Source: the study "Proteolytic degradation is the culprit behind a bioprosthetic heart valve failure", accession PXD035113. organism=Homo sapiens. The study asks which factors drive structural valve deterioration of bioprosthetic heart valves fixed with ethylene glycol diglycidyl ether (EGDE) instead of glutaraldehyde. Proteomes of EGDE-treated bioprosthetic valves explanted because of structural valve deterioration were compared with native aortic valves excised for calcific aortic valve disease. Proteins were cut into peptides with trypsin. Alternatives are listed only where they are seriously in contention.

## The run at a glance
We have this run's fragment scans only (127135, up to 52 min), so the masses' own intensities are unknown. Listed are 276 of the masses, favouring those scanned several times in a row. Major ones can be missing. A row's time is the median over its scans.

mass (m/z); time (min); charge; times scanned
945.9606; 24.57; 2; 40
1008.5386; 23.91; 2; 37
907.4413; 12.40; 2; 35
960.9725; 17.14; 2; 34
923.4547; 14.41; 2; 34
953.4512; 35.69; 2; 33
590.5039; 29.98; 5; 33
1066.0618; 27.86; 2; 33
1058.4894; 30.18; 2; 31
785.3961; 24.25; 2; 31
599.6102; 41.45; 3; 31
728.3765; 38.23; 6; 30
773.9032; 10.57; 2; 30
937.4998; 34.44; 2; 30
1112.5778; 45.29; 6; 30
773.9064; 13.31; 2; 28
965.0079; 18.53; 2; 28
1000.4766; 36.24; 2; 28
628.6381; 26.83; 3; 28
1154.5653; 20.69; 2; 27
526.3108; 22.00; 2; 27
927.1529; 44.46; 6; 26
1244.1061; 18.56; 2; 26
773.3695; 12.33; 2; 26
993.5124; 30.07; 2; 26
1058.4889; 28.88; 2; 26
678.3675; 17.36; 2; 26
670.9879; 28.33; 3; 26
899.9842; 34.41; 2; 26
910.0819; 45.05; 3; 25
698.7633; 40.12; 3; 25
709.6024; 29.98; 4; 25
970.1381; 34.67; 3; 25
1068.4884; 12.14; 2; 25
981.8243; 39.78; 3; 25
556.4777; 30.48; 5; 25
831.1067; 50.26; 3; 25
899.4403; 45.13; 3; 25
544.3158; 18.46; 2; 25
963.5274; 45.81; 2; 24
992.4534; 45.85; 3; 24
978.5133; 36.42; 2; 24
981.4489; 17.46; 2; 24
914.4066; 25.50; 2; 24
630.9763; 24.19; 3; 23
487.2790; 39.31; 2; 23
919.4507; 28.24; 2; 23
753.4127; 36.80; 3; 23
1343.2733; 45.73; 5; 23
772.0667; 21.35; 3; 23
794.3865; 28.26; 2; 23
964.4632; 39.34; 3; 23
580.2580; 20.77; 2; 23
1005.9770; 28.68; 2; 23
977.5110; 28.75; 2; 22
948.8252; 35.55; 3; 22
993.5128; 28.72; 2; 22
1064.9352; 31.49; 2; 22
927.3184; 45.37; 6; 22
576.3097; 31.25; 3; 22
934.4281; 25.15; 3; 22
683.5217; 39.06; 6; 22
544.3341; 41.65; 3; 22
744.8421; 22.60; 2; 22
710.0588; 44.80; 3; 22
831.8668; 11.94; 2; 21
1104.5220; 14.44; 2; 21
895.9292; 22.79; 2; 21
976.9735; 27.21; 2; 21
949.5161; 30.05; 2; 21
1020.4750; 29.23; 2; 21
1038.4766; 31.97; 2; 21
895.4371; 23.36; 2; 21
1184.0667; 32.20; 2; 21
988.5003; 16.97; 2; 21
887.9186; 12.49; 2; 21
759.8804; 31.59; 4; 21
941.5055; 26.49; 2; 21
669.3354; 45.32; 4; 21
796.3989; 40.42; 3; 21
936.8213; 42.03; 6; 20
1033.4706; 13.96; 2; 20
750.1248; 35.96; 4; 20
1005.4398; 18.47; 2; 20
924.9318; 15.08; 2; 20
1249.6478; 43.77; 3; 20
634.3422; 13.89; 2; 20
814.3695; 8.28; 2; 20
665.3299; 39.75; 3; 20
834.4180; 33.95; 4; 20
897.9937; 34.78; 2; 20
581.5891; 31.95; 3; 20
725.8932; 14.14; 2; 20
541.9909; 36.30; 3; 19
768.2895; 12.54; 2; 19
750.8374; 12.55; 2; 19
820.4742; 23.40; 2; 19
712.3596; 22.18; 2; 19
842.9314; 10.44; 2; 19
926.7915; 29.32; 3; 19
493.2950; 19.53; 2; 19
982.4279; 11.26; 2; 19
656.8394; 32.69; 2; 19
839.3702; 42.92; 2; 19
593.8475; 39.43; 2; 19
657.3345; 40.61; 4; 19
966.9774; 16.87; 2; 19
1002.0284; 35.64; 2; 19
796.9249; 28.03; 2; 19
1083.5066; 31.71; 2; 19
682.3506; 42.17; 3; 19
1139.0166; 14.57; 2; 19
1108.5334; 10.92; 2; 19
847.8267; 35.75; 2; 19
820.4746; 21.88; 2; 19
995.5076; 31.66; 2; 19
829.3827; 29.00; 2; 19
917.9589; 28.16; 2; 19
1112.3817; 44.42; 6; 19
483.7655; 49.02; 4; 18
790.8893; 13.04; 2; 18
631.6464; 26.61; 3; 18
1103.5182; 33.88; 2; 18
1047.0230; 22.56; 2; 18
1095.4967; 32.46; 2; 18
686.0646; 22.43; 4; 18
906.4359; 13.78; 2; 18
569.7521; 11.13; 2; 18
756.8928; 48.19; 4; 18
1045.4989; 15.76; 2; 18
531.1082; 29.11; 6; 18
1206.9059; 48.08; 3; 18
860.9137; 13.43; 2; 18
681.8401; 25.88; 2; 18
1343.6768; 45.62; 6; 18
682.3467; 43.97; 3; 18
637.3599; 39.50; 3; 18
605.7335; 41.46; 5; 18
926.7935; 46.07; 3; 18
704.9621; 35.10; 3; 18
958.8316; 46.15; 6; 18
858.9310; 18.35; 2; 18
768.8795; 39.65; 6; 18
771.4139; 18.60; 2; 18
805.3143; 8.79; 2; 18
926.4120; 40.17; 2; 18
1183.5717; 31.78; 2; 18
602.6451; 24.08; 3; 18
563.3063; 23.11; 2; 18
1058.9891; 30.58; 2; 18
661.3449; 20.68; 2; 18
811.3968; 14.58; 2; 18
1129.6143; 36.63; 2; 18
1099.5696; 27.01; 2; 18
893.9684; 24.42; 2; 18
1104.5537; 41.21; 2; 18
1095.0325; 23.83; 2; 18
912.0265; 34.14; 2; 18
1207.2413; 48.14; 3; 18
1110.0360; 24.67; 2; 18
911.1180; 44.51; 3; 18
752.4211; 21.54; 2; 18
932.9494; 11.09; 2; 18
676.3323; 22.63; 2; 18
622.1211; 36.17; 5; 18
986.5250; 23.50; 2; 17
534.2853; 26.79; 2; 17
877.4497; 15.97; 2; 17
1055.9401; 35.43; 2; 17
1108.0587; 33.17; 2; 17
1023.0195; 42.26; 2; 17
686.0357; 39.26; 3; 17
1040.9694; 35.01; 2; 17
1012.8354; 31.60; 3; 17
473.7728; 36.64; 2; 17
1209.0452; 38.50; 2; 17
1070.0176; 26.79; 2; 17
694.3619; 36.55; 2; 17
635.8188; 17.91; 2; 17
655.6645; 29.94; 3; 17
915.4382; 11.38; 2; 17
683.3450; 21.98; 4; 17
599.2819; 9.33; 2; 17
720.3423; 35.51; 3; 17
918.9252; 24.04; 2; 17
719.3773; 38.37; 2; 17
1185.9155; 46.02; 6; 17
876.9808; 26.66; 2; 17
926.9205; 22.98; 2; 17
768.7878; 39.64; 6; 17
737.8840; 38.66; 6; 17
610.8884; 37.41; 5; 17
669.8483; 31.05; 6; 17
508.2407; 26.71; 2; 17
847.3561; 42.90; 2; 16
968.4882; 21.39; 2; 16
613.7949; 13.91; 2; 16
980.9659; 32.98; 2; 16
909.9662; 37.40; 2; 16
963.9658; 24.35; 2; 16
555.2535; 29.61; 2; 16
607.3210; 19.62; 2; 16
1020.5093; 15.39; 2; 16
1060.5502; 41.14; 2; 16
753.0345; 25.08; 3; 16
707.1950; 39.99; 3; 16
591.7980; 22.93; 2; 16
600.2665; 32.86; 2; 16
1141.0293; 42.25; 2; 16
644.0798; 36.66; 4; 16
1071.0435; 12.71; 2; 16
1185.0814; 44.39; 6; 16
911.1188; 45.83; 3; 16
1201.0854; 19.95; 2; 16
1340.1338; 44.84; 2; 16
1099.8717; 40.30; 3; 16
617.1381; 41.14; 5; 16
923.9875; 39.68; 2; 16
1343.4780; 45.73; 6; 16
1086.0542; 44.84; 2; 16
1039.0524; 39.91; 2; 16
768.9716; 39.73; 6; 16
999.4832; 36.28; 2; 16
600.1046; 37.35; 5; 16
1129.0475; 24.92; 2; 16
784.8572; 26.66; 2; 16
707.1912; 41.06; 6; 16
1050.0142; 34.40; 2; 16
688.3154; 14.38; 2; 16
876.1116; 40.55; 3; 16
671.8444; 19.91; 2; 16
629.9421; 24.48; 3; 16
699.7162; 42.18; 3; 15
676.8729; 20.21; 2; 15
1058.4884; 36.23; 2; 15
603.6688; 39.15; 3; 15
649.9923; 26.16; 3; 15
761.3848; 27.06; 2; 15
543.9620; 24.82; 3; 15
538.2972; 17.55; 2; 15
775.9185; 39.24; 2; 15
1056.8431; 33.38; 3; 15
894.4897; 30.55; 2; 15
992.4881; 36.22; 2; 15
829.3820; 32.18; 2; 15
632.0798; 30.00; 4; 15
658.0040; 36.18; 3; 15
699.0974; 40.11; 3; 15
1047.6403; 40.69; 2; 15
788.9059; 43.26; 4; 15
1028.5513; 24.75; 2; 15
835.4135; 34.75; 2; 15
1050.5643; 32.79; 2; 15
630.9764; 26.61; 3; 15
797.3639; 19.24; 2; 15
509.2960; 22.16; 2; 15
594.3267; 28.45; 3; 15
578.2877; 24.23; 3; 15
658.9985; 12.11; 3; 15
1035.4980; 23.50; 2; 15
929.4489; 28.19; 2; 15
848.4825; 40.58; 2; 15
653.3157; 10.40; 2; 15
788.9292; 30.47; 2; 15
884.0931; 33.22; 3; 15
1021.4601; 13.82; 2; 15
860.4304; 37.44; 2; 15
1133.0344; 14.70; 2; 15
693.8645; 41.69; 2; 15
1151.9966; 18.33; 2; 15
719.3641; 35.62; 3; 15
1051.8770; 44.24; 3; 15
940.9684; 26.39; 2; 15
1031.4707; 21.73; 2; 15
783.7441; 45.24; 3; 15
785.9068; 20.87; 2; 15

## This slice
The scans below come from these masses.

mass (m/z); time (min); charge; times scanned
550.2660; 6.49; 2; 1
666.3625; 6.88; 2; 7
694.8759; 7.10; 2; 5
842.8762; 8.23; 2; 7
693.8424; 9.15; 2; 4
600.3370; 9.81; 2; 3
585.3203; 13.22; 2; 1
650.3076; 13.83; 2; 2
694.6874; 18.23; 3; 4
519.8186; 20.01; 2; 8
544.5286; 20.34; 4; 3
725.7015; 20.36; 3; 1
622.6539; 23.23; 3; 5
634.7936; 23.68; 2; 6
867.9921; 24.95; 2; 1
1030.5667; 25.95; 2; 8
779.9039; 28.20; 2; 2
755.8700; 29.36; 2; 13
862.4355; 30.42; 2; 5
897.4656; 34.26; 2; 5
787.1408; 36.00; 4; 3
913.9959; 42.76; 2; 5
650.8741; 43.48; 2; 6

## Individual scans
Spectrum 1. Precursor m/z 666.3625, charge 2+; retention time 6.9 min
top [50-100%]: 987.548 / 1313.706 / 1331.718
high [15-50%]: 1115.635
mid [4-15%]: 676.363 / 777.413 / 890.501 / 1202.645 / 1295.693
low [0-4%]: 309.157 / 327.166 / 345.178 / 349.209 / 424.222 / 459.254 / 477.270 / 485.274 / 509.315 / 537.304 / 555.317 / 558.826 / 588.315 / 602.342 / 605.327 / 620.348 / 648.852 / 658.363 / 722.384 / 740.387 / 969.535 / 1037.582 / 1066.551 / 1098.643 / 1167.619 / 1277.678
Best hit: ESKPLTAQQTTK
Estimated probability: 0.99
What each peak is:
- 1331.718: prec
- 987.548: y(9)
- 1115.635: y(10)
- 777.413: y(7)
- 676.363: y(6)
- 890.501: y(8)
- 537.304: b(5)-H2O
- 327.166: b(3)-H2O
- 605.327: y(5)
- 969.535: y(9)-H2O
- 345.178: b(3)
- 477.270: y(4)
- 658.363: y(6)-H2O
- 555.317: b(5)
- 1167.619: b(11)-H2O
- 349.209: y(3)
- 1066.551: b(10)-H2O
- 424.222: b(4)-H2O
- 485.274: y(9)-H2O++
- 459.254: y(4)-H2O

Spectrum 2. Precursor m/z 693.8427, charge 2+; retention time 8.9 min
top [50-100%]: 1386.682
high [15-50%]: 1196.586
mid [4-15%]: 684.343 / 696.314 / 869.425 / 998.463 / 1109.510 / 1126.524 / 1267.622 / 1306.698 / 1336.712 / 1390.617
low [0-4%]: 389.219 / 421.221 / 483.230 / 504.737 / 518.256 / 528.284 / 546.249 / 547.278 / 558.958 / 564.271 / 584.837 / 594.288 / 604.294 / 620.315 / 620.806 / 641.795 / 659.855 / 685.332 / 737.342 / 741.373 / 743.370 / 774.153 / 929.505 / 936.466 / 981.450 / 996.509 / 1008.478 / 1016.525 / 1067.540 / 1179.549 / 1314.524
Best hit: FLQEQGHRAEAT
Estimated probability: 0.99
What each peak is:
- 1386.682: prec
- 1196.586: b(10)
- 1267.622: b(11)
- 998.463: y(9)
- 1126.524: y(10)
- 1109.510: y(10)-NH3
- 684.343: y(6)
- 869.425: y(8)
- 996.509: b(8)
- 741.373: y(7)
- 1067.540: b(9)
- 981.450: y(9)-NH3
- 685.332: prec-NH3++
- 389.219: b(3)
- 518.256: b(4)
- 1179.549: b(10)-NH3
- 620.315: y(11)++
- 547.278: y(5)

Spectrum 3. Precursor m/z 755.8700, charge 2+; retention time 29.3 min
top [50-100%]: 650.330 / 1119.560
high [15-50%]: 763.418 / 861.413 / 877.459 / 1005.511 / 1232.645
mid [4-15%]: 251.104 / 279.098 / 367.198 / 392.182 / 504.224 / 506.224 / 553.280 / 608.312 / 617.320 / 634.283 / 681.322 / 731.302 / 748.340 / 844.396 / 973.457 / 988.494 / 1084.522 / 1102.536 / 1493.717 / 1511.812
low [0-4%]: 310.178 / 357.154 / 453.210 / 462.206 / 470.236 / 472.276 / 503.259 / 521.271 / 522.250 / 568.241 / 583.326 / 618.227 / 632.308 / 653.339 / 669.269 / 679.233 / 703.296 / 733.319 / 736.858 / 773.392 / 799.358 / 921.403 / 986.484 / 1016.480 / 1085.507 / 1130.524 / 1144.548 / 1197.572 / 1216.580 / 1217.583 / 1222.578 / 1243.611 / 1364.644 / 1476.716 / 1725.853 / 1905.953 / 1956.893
Best hit: DYINQNLPWGYK
Estimated probability: 0.99
What each peak is:
- 650.330: y(5)
- 1119.560: y(9)
- 877.459: y(7)
- 1232.645: y(10)
- 763.418: y(6)
- 1005.511: y(8)
- 861.413: b(7)
- 279.098: b(2)
- 251.104: a(2)
- 1102.536: y(9)-NH3
- 988.494: y(8)-NH3
- 844.396: b(7)-NH3
- 553.280: y(4)
- 367.198: y(3)
- 748.340: b(6)
- 392.182: b(3)
- 506.224: b(4)
- 634.283: b(5)
- 608.312: y(10)-NH3++
- 504.224: internal PWGY
- 731.302: b(6)-NH3
- 357.154: internal NQN
- 470.236: internal INQN
- 1364.644: b(11)
- 310.178: y(2)
- 1144.548: b(9)
- 503.259: y(8)++

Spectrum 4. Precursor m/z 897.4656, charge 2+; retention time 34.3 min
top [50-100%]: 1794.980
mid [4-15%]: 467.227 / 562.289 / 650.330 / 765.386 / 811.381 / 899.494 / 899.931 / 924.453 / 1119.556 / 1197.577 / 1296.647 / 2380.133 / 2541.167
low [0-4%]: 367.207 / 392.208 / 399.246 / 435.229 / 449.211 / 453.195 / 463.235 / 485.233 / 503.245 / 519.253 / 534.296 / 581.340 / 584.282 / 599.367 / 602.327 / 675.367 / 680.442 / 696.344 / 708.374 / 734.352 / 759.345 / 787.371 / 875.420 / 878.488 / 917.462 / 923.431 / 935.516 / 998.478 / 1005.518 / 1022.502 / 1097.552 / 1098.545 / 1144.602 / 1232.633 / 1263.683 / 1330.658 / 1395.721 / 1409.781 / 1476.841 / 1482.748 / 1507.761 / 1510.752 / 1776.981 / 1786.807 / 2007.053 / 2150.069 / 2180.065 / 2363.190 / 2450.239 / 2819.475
Relative to scan 3, this peptide measures about 283.19 Da heavier. The peaks in common include that scan's y(5), y(8), y(9) and y(10). Moved by the same mass: that scan's b(2) to 562.289 (b(5) here), b(3) to 675.367 (b(6) here), b(5) to 917.462 (b(8) here), b(7) to 1144.602 (b(10) here).
Best hit: VAIDYINQNLPWGYK
Estimated probability: 0.90
What each peak is:
- 650.330: y(5)
- 562.289: b(5)
- 1119.556: y(9)
- 534.296: a(5)
- 1232.633: y(10)
- 1005.518: y(8)
- 675.367: b(6)
- 1395.721: y(11)
- 1144.602: b(10)
- 1510.752: y(12)
- 917.462: b(8)

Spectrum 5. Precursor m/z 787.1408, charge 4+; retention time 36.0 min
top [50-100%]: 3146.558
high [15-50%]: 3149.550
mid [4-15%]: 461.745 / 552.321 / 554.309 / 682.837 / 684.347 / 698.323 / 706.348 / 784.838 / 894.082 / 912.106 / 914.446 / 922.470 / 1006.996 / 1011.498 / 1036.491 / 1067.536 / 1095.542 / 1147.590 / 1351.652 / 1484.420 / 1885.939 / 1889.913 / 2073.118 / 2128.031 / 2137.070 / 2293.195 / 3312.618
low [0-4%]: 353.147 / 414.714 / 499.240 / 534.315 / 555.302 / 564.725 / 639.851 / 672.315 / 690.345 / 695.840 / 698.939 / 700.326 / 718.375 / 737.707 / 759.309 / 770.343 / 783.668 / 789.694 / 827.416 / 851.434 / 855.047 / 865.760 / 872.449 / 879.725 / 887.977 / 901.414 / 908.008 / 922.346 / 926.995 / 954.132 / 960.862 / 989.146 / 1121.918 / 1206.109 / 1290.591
Best hit: LTLSHPSDAPQIQ(-nh3)EM(ox)KEDLVSSWEHIR
Estimated probability: 0.25
What each peak is:
- 914.446: y(7)
- 1147.590: b(11)
- 554.309: y(4)
- 1011.498: y(26)+++
- 922.470: b(9)
- 461.745: b(9)++
- 552.321: b(5)
- 851.434: b(8)
- 827.416: y(6)
- 534.315: b(5)-H2O
- 555.302: y(9)-NH3++

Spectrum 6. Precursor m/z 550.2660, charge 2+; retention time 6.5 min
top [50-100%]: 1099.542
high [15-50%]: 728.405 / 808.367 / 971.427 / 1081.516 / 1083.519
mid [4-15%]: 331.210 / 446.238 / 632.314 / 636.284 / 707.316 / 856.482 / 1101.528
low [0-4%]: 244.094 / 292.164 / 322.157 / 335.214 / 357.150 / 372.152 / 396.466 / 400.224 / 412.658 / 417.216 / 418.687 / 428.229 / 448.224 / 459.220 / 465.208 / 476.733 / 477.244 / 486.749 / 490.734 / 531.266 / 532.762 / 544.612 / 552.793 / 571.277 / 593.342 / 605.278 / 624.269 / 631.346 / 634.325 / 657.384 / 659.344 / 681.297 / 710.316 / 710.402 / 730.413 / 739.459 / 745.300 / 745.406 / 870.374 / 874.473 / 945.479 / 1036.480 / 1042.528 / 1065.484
Best hit: KYTAC(cam)ETAR
Estimated probability: 0.99
What each peak is:
- 971.427: y(8)
- 808.367: y(7)
- 707.316: y(6)
- 636.284: y(5)
- 446.238: b(4)-H2O
- 624.269: b(5)
- 459.220: y(4)-NH3
- 292.164: b(2)
- 418.687: b(7)-H2O++

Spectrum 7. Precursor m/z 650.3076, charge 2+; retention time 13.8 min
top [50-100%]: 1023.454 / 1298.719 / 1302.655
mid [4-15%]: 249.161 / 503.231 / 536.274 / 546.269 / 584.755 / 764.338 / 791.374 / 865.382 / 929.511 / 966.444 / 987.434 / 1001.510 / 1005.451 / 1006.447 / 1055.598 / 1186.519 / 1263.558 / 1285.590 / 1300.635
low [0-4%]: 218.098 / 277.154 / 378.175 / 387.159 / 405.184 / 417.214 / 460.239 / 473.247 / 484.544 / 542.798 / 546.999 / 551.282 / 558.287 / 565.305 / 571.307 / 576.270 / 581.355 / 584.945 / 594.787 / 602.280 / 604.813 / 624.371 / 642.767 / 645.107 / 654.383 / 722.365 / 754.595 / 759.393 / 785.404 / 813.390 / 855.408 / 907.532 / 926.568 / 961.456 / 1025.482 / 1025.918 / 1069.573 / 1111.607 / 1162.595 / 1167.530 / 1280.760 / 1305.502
Best hit: IYGTTDNLC(cam)SR
Estimated probability: 0.90
What each peak is:
- 1023.454: y(9)
- 764.338: y(6)
- 1186.519: y(10)
- 584.755: y(10)-H2O++
- 966.444: y(8)
- 865.382: y(7)
- 536.274: b(5)
- 1005.451: y(9)-H2O
- 249.161: a(2)
- 503.231: y(9)-H2O++
- 277.154: b(2)
- 417.214: b(4)-H2O

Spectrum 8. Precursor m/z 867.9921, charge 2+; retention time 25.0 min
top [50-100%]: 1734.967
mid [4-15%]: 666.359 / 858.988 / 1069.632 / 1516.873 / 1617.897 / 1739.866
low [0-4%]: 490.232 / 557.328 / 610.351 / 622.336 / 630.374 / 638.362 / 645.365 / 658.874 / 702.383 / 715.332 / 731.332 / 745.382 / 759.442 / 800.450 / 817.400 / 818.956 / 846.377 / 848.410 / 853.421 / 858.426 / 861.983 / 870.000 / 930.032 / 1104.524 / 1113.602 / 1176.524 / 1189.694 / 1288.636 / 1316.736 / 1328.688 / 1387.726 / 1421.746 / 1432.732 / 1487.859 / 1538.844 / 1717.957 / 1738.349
Best hit: LSINTHPSQKPLSITV
Estimated probability: 0.70
What each peak is:
- 1516.873: b(14)
- 1069.632: y(10)
- 666.359: b(6)
- 1617.897: b(15)
- 858.988: prec-H2O++
- 638.362: a(6)
- 658.874: b(12)++
- 702.383: b(13)++
- 800.450: b(15)-H2O++
- 1316.736: b(12)
- 645.365: y(12)-H2O++

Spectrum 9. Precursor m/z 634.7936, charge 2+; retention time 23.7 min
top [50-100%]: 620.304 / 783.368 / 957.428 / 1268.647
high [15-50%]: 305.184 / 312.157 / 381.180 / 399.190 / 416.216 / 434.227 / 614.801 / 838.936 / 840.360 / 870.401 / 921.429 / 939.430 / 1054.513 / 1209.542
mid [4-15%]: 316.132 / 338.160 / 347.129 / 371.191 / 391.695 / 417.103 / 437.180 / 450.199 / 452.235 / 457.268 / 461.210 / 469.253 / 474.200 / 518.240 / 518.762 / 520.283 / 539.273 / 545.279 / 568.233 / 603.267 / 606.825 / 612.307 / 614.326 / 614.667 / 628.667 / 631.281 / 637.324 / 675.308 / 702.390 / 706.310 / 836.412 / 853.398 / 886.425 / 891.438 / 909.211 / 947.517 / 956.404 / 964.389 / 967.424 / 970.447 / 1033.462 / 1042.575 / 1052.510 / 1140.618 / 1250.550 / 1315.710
Best hit: ESLS(-h2o)SYWESAK
Estimated probability: 0.50
Next best: ES(-h2o)LSSYWESAK (confidence 0.20); E(-h2o)SLSSYWESAK (confidence 0.15)
Same sequence; the site is what is uncertain.
What each peak is under the best match:
- 783.368: y(6)
- 620.304: y(5)
- 399.190: b(4)
- 870.401: y(7)
- 921.429: y(8)-H2O
- 434.227: y(4)
- 305.184: y(3)
- 312.157: b(3)-H2O
- 381.180: b(4)-H2O
- 939.430: y(8)
- 416.216: y(4)-H2O
- 461.210: y(8)-H2O++
- 1052.510: y(9)
- 631.281: b(6)-H2O
- 518.240: y(9)-NH3++
- 474.200: internal WESA

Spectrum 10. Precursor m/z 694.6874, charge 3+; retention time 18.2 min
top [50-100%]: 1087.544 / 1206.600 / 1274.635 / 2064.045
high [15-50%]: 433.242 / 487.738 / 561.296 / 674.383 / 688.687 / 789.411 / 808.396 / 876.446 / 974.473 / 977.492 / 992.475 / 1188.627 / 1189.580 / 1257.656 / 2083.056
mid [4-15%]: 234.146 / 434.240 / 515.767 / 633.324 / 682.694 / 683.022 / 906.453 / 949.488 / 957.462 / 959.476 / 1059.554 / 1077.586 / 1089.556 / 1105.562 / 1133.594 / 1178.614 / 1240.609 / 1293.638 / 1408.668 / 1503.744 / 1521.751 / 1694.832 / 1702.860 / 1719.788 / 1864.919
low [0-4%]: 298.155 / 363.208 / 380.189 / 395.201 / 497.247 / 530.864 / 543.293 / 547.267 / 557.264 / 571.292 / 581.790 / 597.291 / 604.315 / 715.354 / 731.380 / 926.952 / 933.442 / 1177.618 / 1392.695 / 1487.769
Best hit: TVHEQVGGPSLTSDLQAQSK
Estimated probability: 0.99
What each peak is:
- 1274.635: y(12)
- 1087.544: b(11)-H2O
- 1206.600: b(12)
- 876.446: y(8)
- 977.492: y(9)
- 808.396: b(8)
- 1189.580: b(12)-NH3
- 789.411: y(7)
- 487.738: b(10)-H2O++
- 561.296: y(5)
- 992.475: b(10)
- 974.473: b(10)-H2O
- 433.242: y(4)
- 674.383: y(6)
- 1257.656: y(12)-NH3
- 688.687: prec-H2O+++
- 1408.668: b(14)
- 1105.562: b(11)
- 1293.638: b(13)
- 1178.614: a(12)
- 1864.919: y(18)-NH3
- 234.146: y(2)
- 1503.744: b(15)-H2O
- 959.476: y(9)-H2O
- 1521.751: b(15)
- 1702.860: b(17)-H2O
- 1177.618: y(11)
- 395.201: y(7)++
- 1487.769: y(15)
- 543.293: y(5)-H2O

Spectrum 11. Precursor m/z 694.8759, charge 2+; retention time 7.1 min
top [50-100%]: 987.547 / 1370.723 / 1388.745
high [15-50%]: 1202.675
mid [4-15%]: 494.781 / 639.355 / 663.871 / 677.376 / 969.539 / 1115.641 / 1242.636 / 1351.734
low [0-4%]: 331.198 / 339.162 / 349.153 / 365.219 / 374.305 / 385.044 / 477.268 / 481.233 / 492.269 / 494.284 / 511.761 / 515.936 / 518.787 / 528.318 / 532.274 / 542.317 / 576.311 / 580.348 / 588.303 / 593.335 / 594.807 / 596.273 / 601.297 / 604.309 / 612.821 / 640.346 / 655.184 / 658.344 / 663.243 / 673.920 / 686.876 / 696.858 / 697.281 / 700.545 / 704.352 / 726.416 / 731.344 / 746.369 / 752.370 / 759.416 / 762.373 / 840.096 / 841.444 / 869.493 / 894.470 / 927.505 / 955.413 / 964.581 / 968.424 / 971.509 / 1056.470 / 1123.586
Best hit: (cam)-ESKPLTAQQTTK
Estimated probability: 0.20
Next best: E(cam)SKPLTAQQTTK (confidence 0.20)
Same sequence; the site is what is uncertain.
What each peak is under the best match:
- 1388.745: prec
- 987.547: y(9)
- 1202.675: y(11)
- 1115.641: y(10)
- 1242.636: b(11)
- 969.539: y(9)-H2O
- 612.821: b(11)-H2O++
- 1123.586: b(10)-H2O
- 477.268: y(4)
- 894.470: b(8)-H2O
- 588.303: y(5)-NH3
- 331.198: y(3)-H2O

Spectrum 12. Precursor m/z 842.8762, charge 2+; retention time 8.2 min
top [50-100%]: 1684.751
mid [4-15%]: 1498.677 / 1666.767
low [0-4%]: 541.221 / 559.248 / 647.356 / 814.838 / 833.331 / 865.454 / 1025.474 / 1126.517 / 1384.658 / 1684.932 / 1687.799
Best hit: ADDKETC(cam)FAEEGK(cam)K
Estimated probability: 0.15
Next best: ADDKETC(cam)FAE(cam)EGKK (confidence 0.10); ADDKETC(cam)FAEE(cam)GKK (confidence 0.10)
Same sequence; the site is what is uncertain.
What each peak is under the best match:
- 1684.751: prec
- 1498.677: y(12)
- 1126.517: y(9)
- 1025.474: y(8)
- 865.454: y(7)
- 541.221: b(5)-H2O

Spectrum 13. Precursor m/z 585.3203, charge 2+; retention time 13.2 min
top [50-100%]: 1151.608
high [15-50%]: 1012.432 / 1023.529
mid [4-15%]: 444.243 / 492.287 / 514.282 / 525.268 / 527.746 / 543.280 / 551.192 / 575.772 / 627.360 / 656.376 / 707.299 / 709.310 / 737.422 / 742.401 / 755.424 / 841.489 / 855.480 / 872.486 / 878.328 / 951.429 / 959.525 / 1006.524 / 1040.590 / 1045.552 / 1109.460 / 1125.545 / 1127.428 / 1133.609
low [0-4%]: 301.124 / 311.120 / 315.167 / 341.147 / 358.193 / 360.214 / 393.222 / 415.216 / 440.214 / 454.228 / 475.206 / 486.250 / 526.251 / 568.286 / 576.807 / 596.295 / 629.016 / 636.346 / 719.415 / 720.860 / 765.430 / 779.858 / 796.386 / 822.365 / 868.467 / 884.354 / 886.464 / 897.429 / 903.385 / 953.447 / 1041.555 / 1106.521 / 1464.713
Best hit: EGKLDIVMHK
Estimated probability: 0.99
What each peak is:
- 1023.529: b(9)
- 742.401: y(6)
- 855.480: y(7)
- 1040.590: y(9)
- 492.287: y(8)++
- 627.360: y(5)
- 525.268: b(5)-H2O
- 514.282: y(4)
- 543.280: b(5)
- 755.424: b(7)
- 737.422: b(7)-H2O
- 526.251: b(5)-NH3
- 576.807: prec-NH3++
- 415.216: y(3)
- 868.467: b(8)-H2O
- 886.464: b(8)
- 315.167: b(3)

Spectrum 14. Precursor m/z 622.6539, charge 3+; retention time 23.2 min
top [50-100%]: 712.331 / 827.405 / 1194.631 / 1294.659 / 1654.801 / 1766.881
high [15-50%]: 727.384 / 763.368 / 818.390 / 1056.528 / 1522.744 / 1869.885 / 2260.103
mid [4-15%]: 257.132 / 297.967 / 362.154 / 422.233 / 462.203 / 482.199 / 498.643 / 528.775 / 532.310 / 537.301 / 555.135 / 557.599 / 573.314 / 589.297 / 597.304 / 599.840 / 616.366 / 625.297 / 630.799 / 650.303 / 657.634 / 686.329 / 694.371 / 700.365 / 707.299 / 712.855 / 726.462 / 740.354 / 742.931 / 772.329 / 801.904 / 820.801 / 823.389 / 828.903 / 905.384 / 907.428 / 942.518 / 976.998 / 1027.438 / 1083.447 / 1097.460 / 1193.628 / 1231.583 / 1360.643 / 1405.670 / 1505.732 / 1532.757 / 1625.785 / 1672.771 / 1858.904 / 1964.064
Best hit: VLMVETHNEIYDKFK
Estimated probability: 0.99
What each peak is:
- 827.405: y(13)++
- 1766.881: y(14)
- 1294.659: y(10)
- 1522.744: y(12)
- 1056.528: y(8)
- 818.390: y(13)-H2O++
- 700.365: y(5)
- 528.775: y(8)++
- 597.304: y(9)++
- 1405.670: y(11)-H2O
- 1505.732: y(12)-NH3
- 537.301: y(4)
- 907.428: b(8)-NH3
- 482.199: internal ETHN

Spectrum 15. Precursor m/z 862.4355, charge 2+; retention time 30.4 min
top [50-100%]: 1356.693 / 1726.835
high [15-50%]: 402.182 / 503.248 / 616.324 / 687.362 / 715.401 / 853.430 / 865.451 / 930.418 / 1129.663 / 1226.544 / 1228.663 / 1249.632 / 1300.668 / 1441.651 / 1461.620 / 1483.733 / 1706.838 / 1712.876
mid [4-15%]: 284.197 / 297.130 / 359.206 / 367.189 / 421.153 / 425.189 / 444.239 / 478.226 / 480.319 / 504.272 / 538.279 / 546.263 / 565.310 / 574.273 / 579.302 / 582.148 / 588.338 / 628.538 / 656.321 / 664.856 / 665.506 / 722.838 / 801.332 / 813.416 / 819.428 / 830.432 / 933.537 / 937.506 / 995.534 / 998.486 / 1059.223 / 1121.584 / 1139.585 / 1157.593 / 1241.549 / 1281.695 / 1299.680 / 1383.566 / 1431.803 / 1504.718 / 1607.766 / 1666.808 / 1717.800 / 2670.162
Best hit: AVLTIDEKGTEAAGAMF
Estimated probability: 0.85
What each peak is:
- 1356.693: b(14)
- 853.430: prec-H2O++
- 1228.663: b(12)
- 1226.544: y(12)
- 297.130: y(2)
- 425.189: y(4)
- 1139.585: b(11)-H2O
- 579.302: b(11)++
- 1299.680: b(13)
- 480.319: b(5)-H2O
- 284.197: b(3)
- 1157.593: b(11)

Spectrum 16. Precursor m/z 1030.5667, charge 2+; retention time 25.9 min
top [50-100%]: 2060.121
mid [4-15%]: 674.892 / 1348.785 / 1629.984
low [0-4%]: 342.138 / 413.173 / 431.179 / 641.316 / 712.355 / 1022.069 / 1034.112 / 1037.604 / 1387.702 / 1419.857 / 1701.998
Best hit: (ac)-SETAPLAPTIPAPAEKTPVK
Estimated probability: 0.60
What each peak is:
- 1348.785: y(13)
- 674.892: y(13)++
- 431.179: b(4)
- 641.316: b(6)
- 1037.604: y(10)
- 413.173: b(4)-H2O
- 712.355: b(7)

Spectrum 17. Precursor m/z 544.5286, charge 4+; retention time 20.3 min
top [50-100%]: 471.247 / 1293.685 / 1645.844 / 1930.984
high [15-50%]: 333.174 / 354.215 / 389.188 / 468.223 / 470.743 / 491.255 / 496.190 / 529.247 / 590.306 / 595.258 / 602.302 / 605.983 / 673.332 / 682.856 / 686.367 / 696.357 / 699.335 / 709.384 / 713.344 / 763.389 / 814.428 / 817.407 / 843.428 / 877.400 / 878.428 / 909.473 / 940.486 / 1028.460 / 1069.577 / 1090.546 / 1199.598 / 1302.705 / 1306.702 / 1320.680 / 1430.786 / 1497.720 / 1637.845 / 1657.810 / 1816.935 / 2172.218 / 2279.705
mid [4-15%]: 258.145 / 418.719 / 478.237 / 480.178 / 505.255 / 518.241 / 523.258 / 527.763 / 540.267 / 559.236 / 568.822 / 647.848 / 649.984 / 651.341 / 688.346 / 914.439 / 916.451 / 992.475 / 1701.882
Best hit: LMDGIQSHPQKPFYTVGEK
Estimated probability: 0.90
What each peak is:
- 1293.685: y(11)
- 1930.984: y(17)
- 1645.844: y(14)
- 940.486: y(8)
- 696.357: y(6)
- 843.428: y(7)
- 590.306: y(10)-NH3++
- 354.215: internal PQK
- 333.174: y(3)
- 470.743: y(8)++
- 605.983: y(16)+++
- 814.428: y(14)-H2O++
- 258.145: y(2)-H2O
- 540.267: prec-NH3++++

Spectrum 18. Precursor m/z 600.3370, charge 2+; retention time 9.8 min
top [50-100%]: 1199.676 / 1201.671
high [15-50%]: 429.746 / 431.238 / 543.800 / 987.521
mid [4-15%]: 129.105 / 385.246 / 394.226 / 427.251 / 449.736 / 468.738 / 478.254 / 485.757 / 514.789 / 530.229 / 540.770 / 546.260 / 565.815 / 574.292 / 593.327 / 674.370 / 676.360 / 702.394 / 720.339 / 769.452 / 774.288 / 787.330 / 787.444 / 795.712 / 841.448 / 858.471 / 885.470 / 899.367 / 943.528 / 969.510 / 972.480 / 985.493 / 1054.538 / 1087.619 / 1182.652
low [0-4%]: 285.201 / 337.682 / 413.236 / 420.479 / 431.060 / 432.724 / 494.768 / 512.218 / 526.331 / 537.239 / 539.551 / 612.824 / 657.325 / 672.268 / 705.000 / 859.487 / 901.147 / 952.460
Best hit: IVEALKDQQR
Estimated probability: 0.90
What each peak is:
- 1199.676: prec
- 987.521: y(8)
- 431.238: y(3)
- 543.800: y(9)++
- 429.746: y(7)++
- 546.260: y(4)
- 858.471: y(7)
- 787.444: y(6)
- 674.370: y(5)
- 841.448: y(7)-NH3
- 394.226: y(6)++
- 485.757: y(8)-NH3++
- 969.510: y(8)-H2O
- 385.246: a(4)
- 769.452: b(7)
- 413.236: b(4)
- 657.325: y(5)-NH3
- 337.682: y(5)++
- 526.331: b(5)

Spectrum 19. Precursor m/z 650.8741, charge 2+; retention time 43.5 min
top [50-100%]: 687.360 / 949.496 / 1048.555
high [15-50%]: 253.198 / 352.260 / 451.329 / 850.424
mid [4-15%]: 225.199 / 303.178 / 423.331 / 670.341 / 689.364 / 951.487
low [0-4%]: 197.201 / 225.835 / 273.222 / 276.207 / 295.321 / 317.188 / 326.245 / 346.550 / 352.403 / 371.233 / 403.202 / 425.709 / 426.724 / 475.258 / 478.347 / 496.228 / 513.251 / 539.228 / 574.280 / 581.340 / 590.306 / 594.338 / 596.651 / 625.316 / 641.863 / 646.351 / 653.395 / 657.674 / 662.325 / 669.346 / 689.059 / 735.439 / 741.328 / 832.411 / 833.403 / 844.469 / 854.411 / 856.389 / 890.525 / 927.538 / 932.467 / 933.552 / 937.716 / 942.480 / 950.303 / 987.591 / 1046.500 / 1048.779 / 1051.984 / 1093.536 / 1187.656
Best hit: no peptide assigned

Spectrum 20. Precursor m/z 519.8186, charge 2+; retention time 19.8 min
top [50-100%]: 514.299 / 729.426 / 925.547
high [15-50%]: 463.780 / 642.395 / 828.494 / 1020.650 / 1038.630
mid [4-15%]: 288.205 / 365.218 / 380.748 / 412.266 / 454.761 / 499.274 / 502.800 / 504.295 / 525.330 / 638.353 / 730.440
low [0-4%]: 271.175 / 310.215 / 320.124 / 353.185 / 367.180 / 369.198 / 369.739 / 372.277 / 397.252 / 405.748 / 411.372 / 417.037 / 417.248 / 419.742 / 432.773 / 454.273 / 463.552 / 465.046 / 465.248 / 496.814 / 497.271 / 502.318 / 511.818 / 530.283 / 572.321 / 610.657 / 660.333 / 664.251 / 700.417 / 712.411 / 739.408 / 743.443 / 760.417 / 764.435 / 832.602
Best hit: LPVSKPEIR
Estimated probability: 0.99
What each peak is:
- 925.547: y(8)
- 729.426: y(6)
- 514.299: y(4)
- 1038.630: prec
- 828.494: y(7)
- 642.395: y(5)
- 288.205: y(2)
- 638.353: internal PVSKPE
- 365.218: y(6)++
- 454.761: y(8)-NH3++
- 417.248: y(3)
- 497.271: y(4)-NH3
- 712.411: y(6)-NH3
- 271.175: y(2)-NH3
- 397.252: b(4)
- 454.273: y(8)-H2O++
- 310.215: b(3)
- 405.748: y(7)-H2O++

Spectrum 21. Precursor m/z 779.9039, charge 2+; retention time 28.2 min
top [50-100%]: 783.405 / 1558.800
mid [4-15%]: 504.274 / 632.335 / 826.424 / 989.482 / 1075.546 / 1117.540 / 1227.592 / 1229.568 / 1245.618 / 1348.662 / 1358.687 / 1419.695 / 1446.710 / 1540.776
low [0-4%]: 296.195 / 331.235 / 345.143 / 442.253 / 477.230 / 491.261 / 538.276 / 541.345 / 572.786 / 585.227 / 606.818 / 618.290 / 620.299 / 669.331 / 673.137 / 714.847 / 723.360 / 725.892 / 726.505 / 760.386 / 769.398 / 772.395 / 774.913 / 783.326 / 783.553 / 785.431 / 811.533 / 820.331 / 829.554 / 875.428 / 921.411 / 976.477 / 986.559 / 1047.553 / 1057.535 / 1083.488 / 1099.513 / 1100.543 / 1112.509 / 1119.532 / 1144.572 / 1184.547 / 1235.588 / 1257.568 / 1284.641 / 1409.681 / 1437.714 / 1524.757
Best hit: ISIQQYGHQEVTR
Estimated probability: 0.99
What each peak is:
- 1558.800: prec
- 1245.618: y(10)
- 1227.592: y(10)-H2O
- 1358.687: y(11)
- 632.335: y(5)
- 989.482: y(8)
- 826.424: y(7)
- 1117.540: y(9)
- 504.274: y(4)
- 714.847: y(12)-NH3++
- 723.360: y(12)++
- 1099.513: y(9)-H2O
- 769.398: y(6)
- 772.395: b(7)-H2O
- 296.195: b(3)-H2O

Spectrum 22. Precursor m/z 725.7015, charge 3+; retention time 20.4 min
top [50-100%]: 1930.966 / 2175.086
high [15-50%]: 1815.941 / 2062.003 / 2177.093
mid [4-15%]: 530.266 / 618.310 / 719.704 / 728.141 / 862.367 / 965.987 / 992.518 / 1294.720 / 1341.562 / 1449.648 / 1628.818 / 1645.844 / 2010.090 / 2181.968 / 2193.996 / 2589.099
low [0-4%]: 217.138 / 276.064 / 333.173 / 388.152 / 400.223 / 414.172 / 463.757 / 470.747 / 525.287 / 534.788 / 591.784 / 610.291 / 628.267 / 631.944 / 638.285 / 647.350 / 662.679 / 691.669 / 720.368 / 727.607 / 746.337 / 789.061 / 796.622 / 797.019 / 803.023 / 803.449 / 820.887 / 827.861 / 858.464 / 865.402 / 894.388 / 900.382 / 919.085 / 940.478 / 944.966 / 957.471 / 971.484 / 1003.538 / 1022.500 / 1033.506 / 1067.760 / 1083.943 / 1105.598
Same neutral mass as scan 17, in a different charge state and at about the same time. Shared peaks include scan 17's y(3), y(8), y(8)++, y(14) and y(17).
Best hit: LMDGIQSHPQKPFYTVGEK
Estimated probability: 0.90
What each peak is:
- 2175.086: prec
- 1930.966: y(17)
- 2062.003: y(18)
- 1815.941: y(16)
- 1645.844: y(14)
- 719.704: prec-H2O+++
- 965.987: y(17)++
- 618.310: b(11)++
- 530.266: b(5)
- 1628.818: y(14)-NH3
- 957.471: y(17)-NH3++
- 333.173: y(3)
- 940.478: y(8)
- 217.138: a(2)
- 534.788: y(9)++
- 470.747: y(8)++
- 1022.500: y(18)-H2O++
- 647.350: y(11)++
- 865.402: b(8)-NH3

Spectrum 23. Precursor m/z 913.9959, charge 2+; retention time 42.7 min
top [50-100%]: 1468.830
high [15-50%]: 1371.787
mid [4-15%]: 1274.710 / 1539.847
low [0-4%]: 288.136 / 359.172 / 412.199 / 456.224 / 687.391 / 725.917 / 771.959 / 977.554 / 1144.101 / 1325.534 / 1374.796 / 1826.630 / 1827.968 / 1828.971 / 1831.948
Best hit: TWAPPPSIDLTNFLVR
Estimated probability: 0.90
What each peak is:
- 1468.830: y(13)
- 1371.787: y(12)
- 1539.847: y(14)
- 1274.710: y(11)
- 288.136: b(2)
- 359.172: b(3)
- 725.917: y(13)-H2O++
- 456.224: b(4)
- 977.554: y(8)

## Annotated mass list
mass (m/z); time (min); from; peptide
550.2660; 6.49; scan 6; KYTAC(cam)ETAR
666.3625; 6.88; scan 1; ESKPLTAQQTTK
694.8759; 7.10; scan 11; (cam)-ESKPLTAQQTTK (only a guess)
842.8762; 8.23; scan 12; ADDKETC(cam)FAEEGK(cam)K (only a guess)
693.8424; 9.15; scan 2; FLQEQGHRAEAT
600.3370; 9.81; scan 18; IVEALKDQQR
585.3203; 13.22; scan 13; EGKLDIVMHK
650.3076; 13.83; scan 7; IYGTTDNLC(cam)SR
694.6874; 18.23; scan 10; TVHEQVGGPSLTSDLQAQSK
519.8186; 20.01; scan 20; LPVSKPEIR
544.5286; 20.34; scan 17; LMDGIQSHPQKPFYTVGEK
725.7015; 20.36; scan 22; LMDGIQSHPQKPFYTVGEK
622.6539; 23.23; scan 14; VLMVETHNEIYDKFK
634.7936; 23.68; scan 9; ESLS(-h2o)SYWESAK (site uncertain)
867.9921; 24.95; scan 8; LSINTHPSQKPLSITV (uncertain)
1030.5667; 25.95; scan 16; (ac)-SETAPLAPTIPAPAEKTPVK (uncertain)
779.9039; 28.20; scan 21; ISIQQYGHQEVTR
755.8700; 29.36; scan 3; DYINQNLPWGYK
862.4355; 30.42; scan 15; AVLTIDEKGTEAAGAMF
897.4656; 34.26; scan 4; VAIDYINQNLPWGYK
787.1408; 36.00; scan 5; LTLSHPSDAPQIQ(-nh3)EM(ox)KEDLVSSWEHIR (only a guess)
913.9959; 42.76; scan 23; TWAPPPSIDLTNFLVR
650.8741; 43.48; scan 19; no label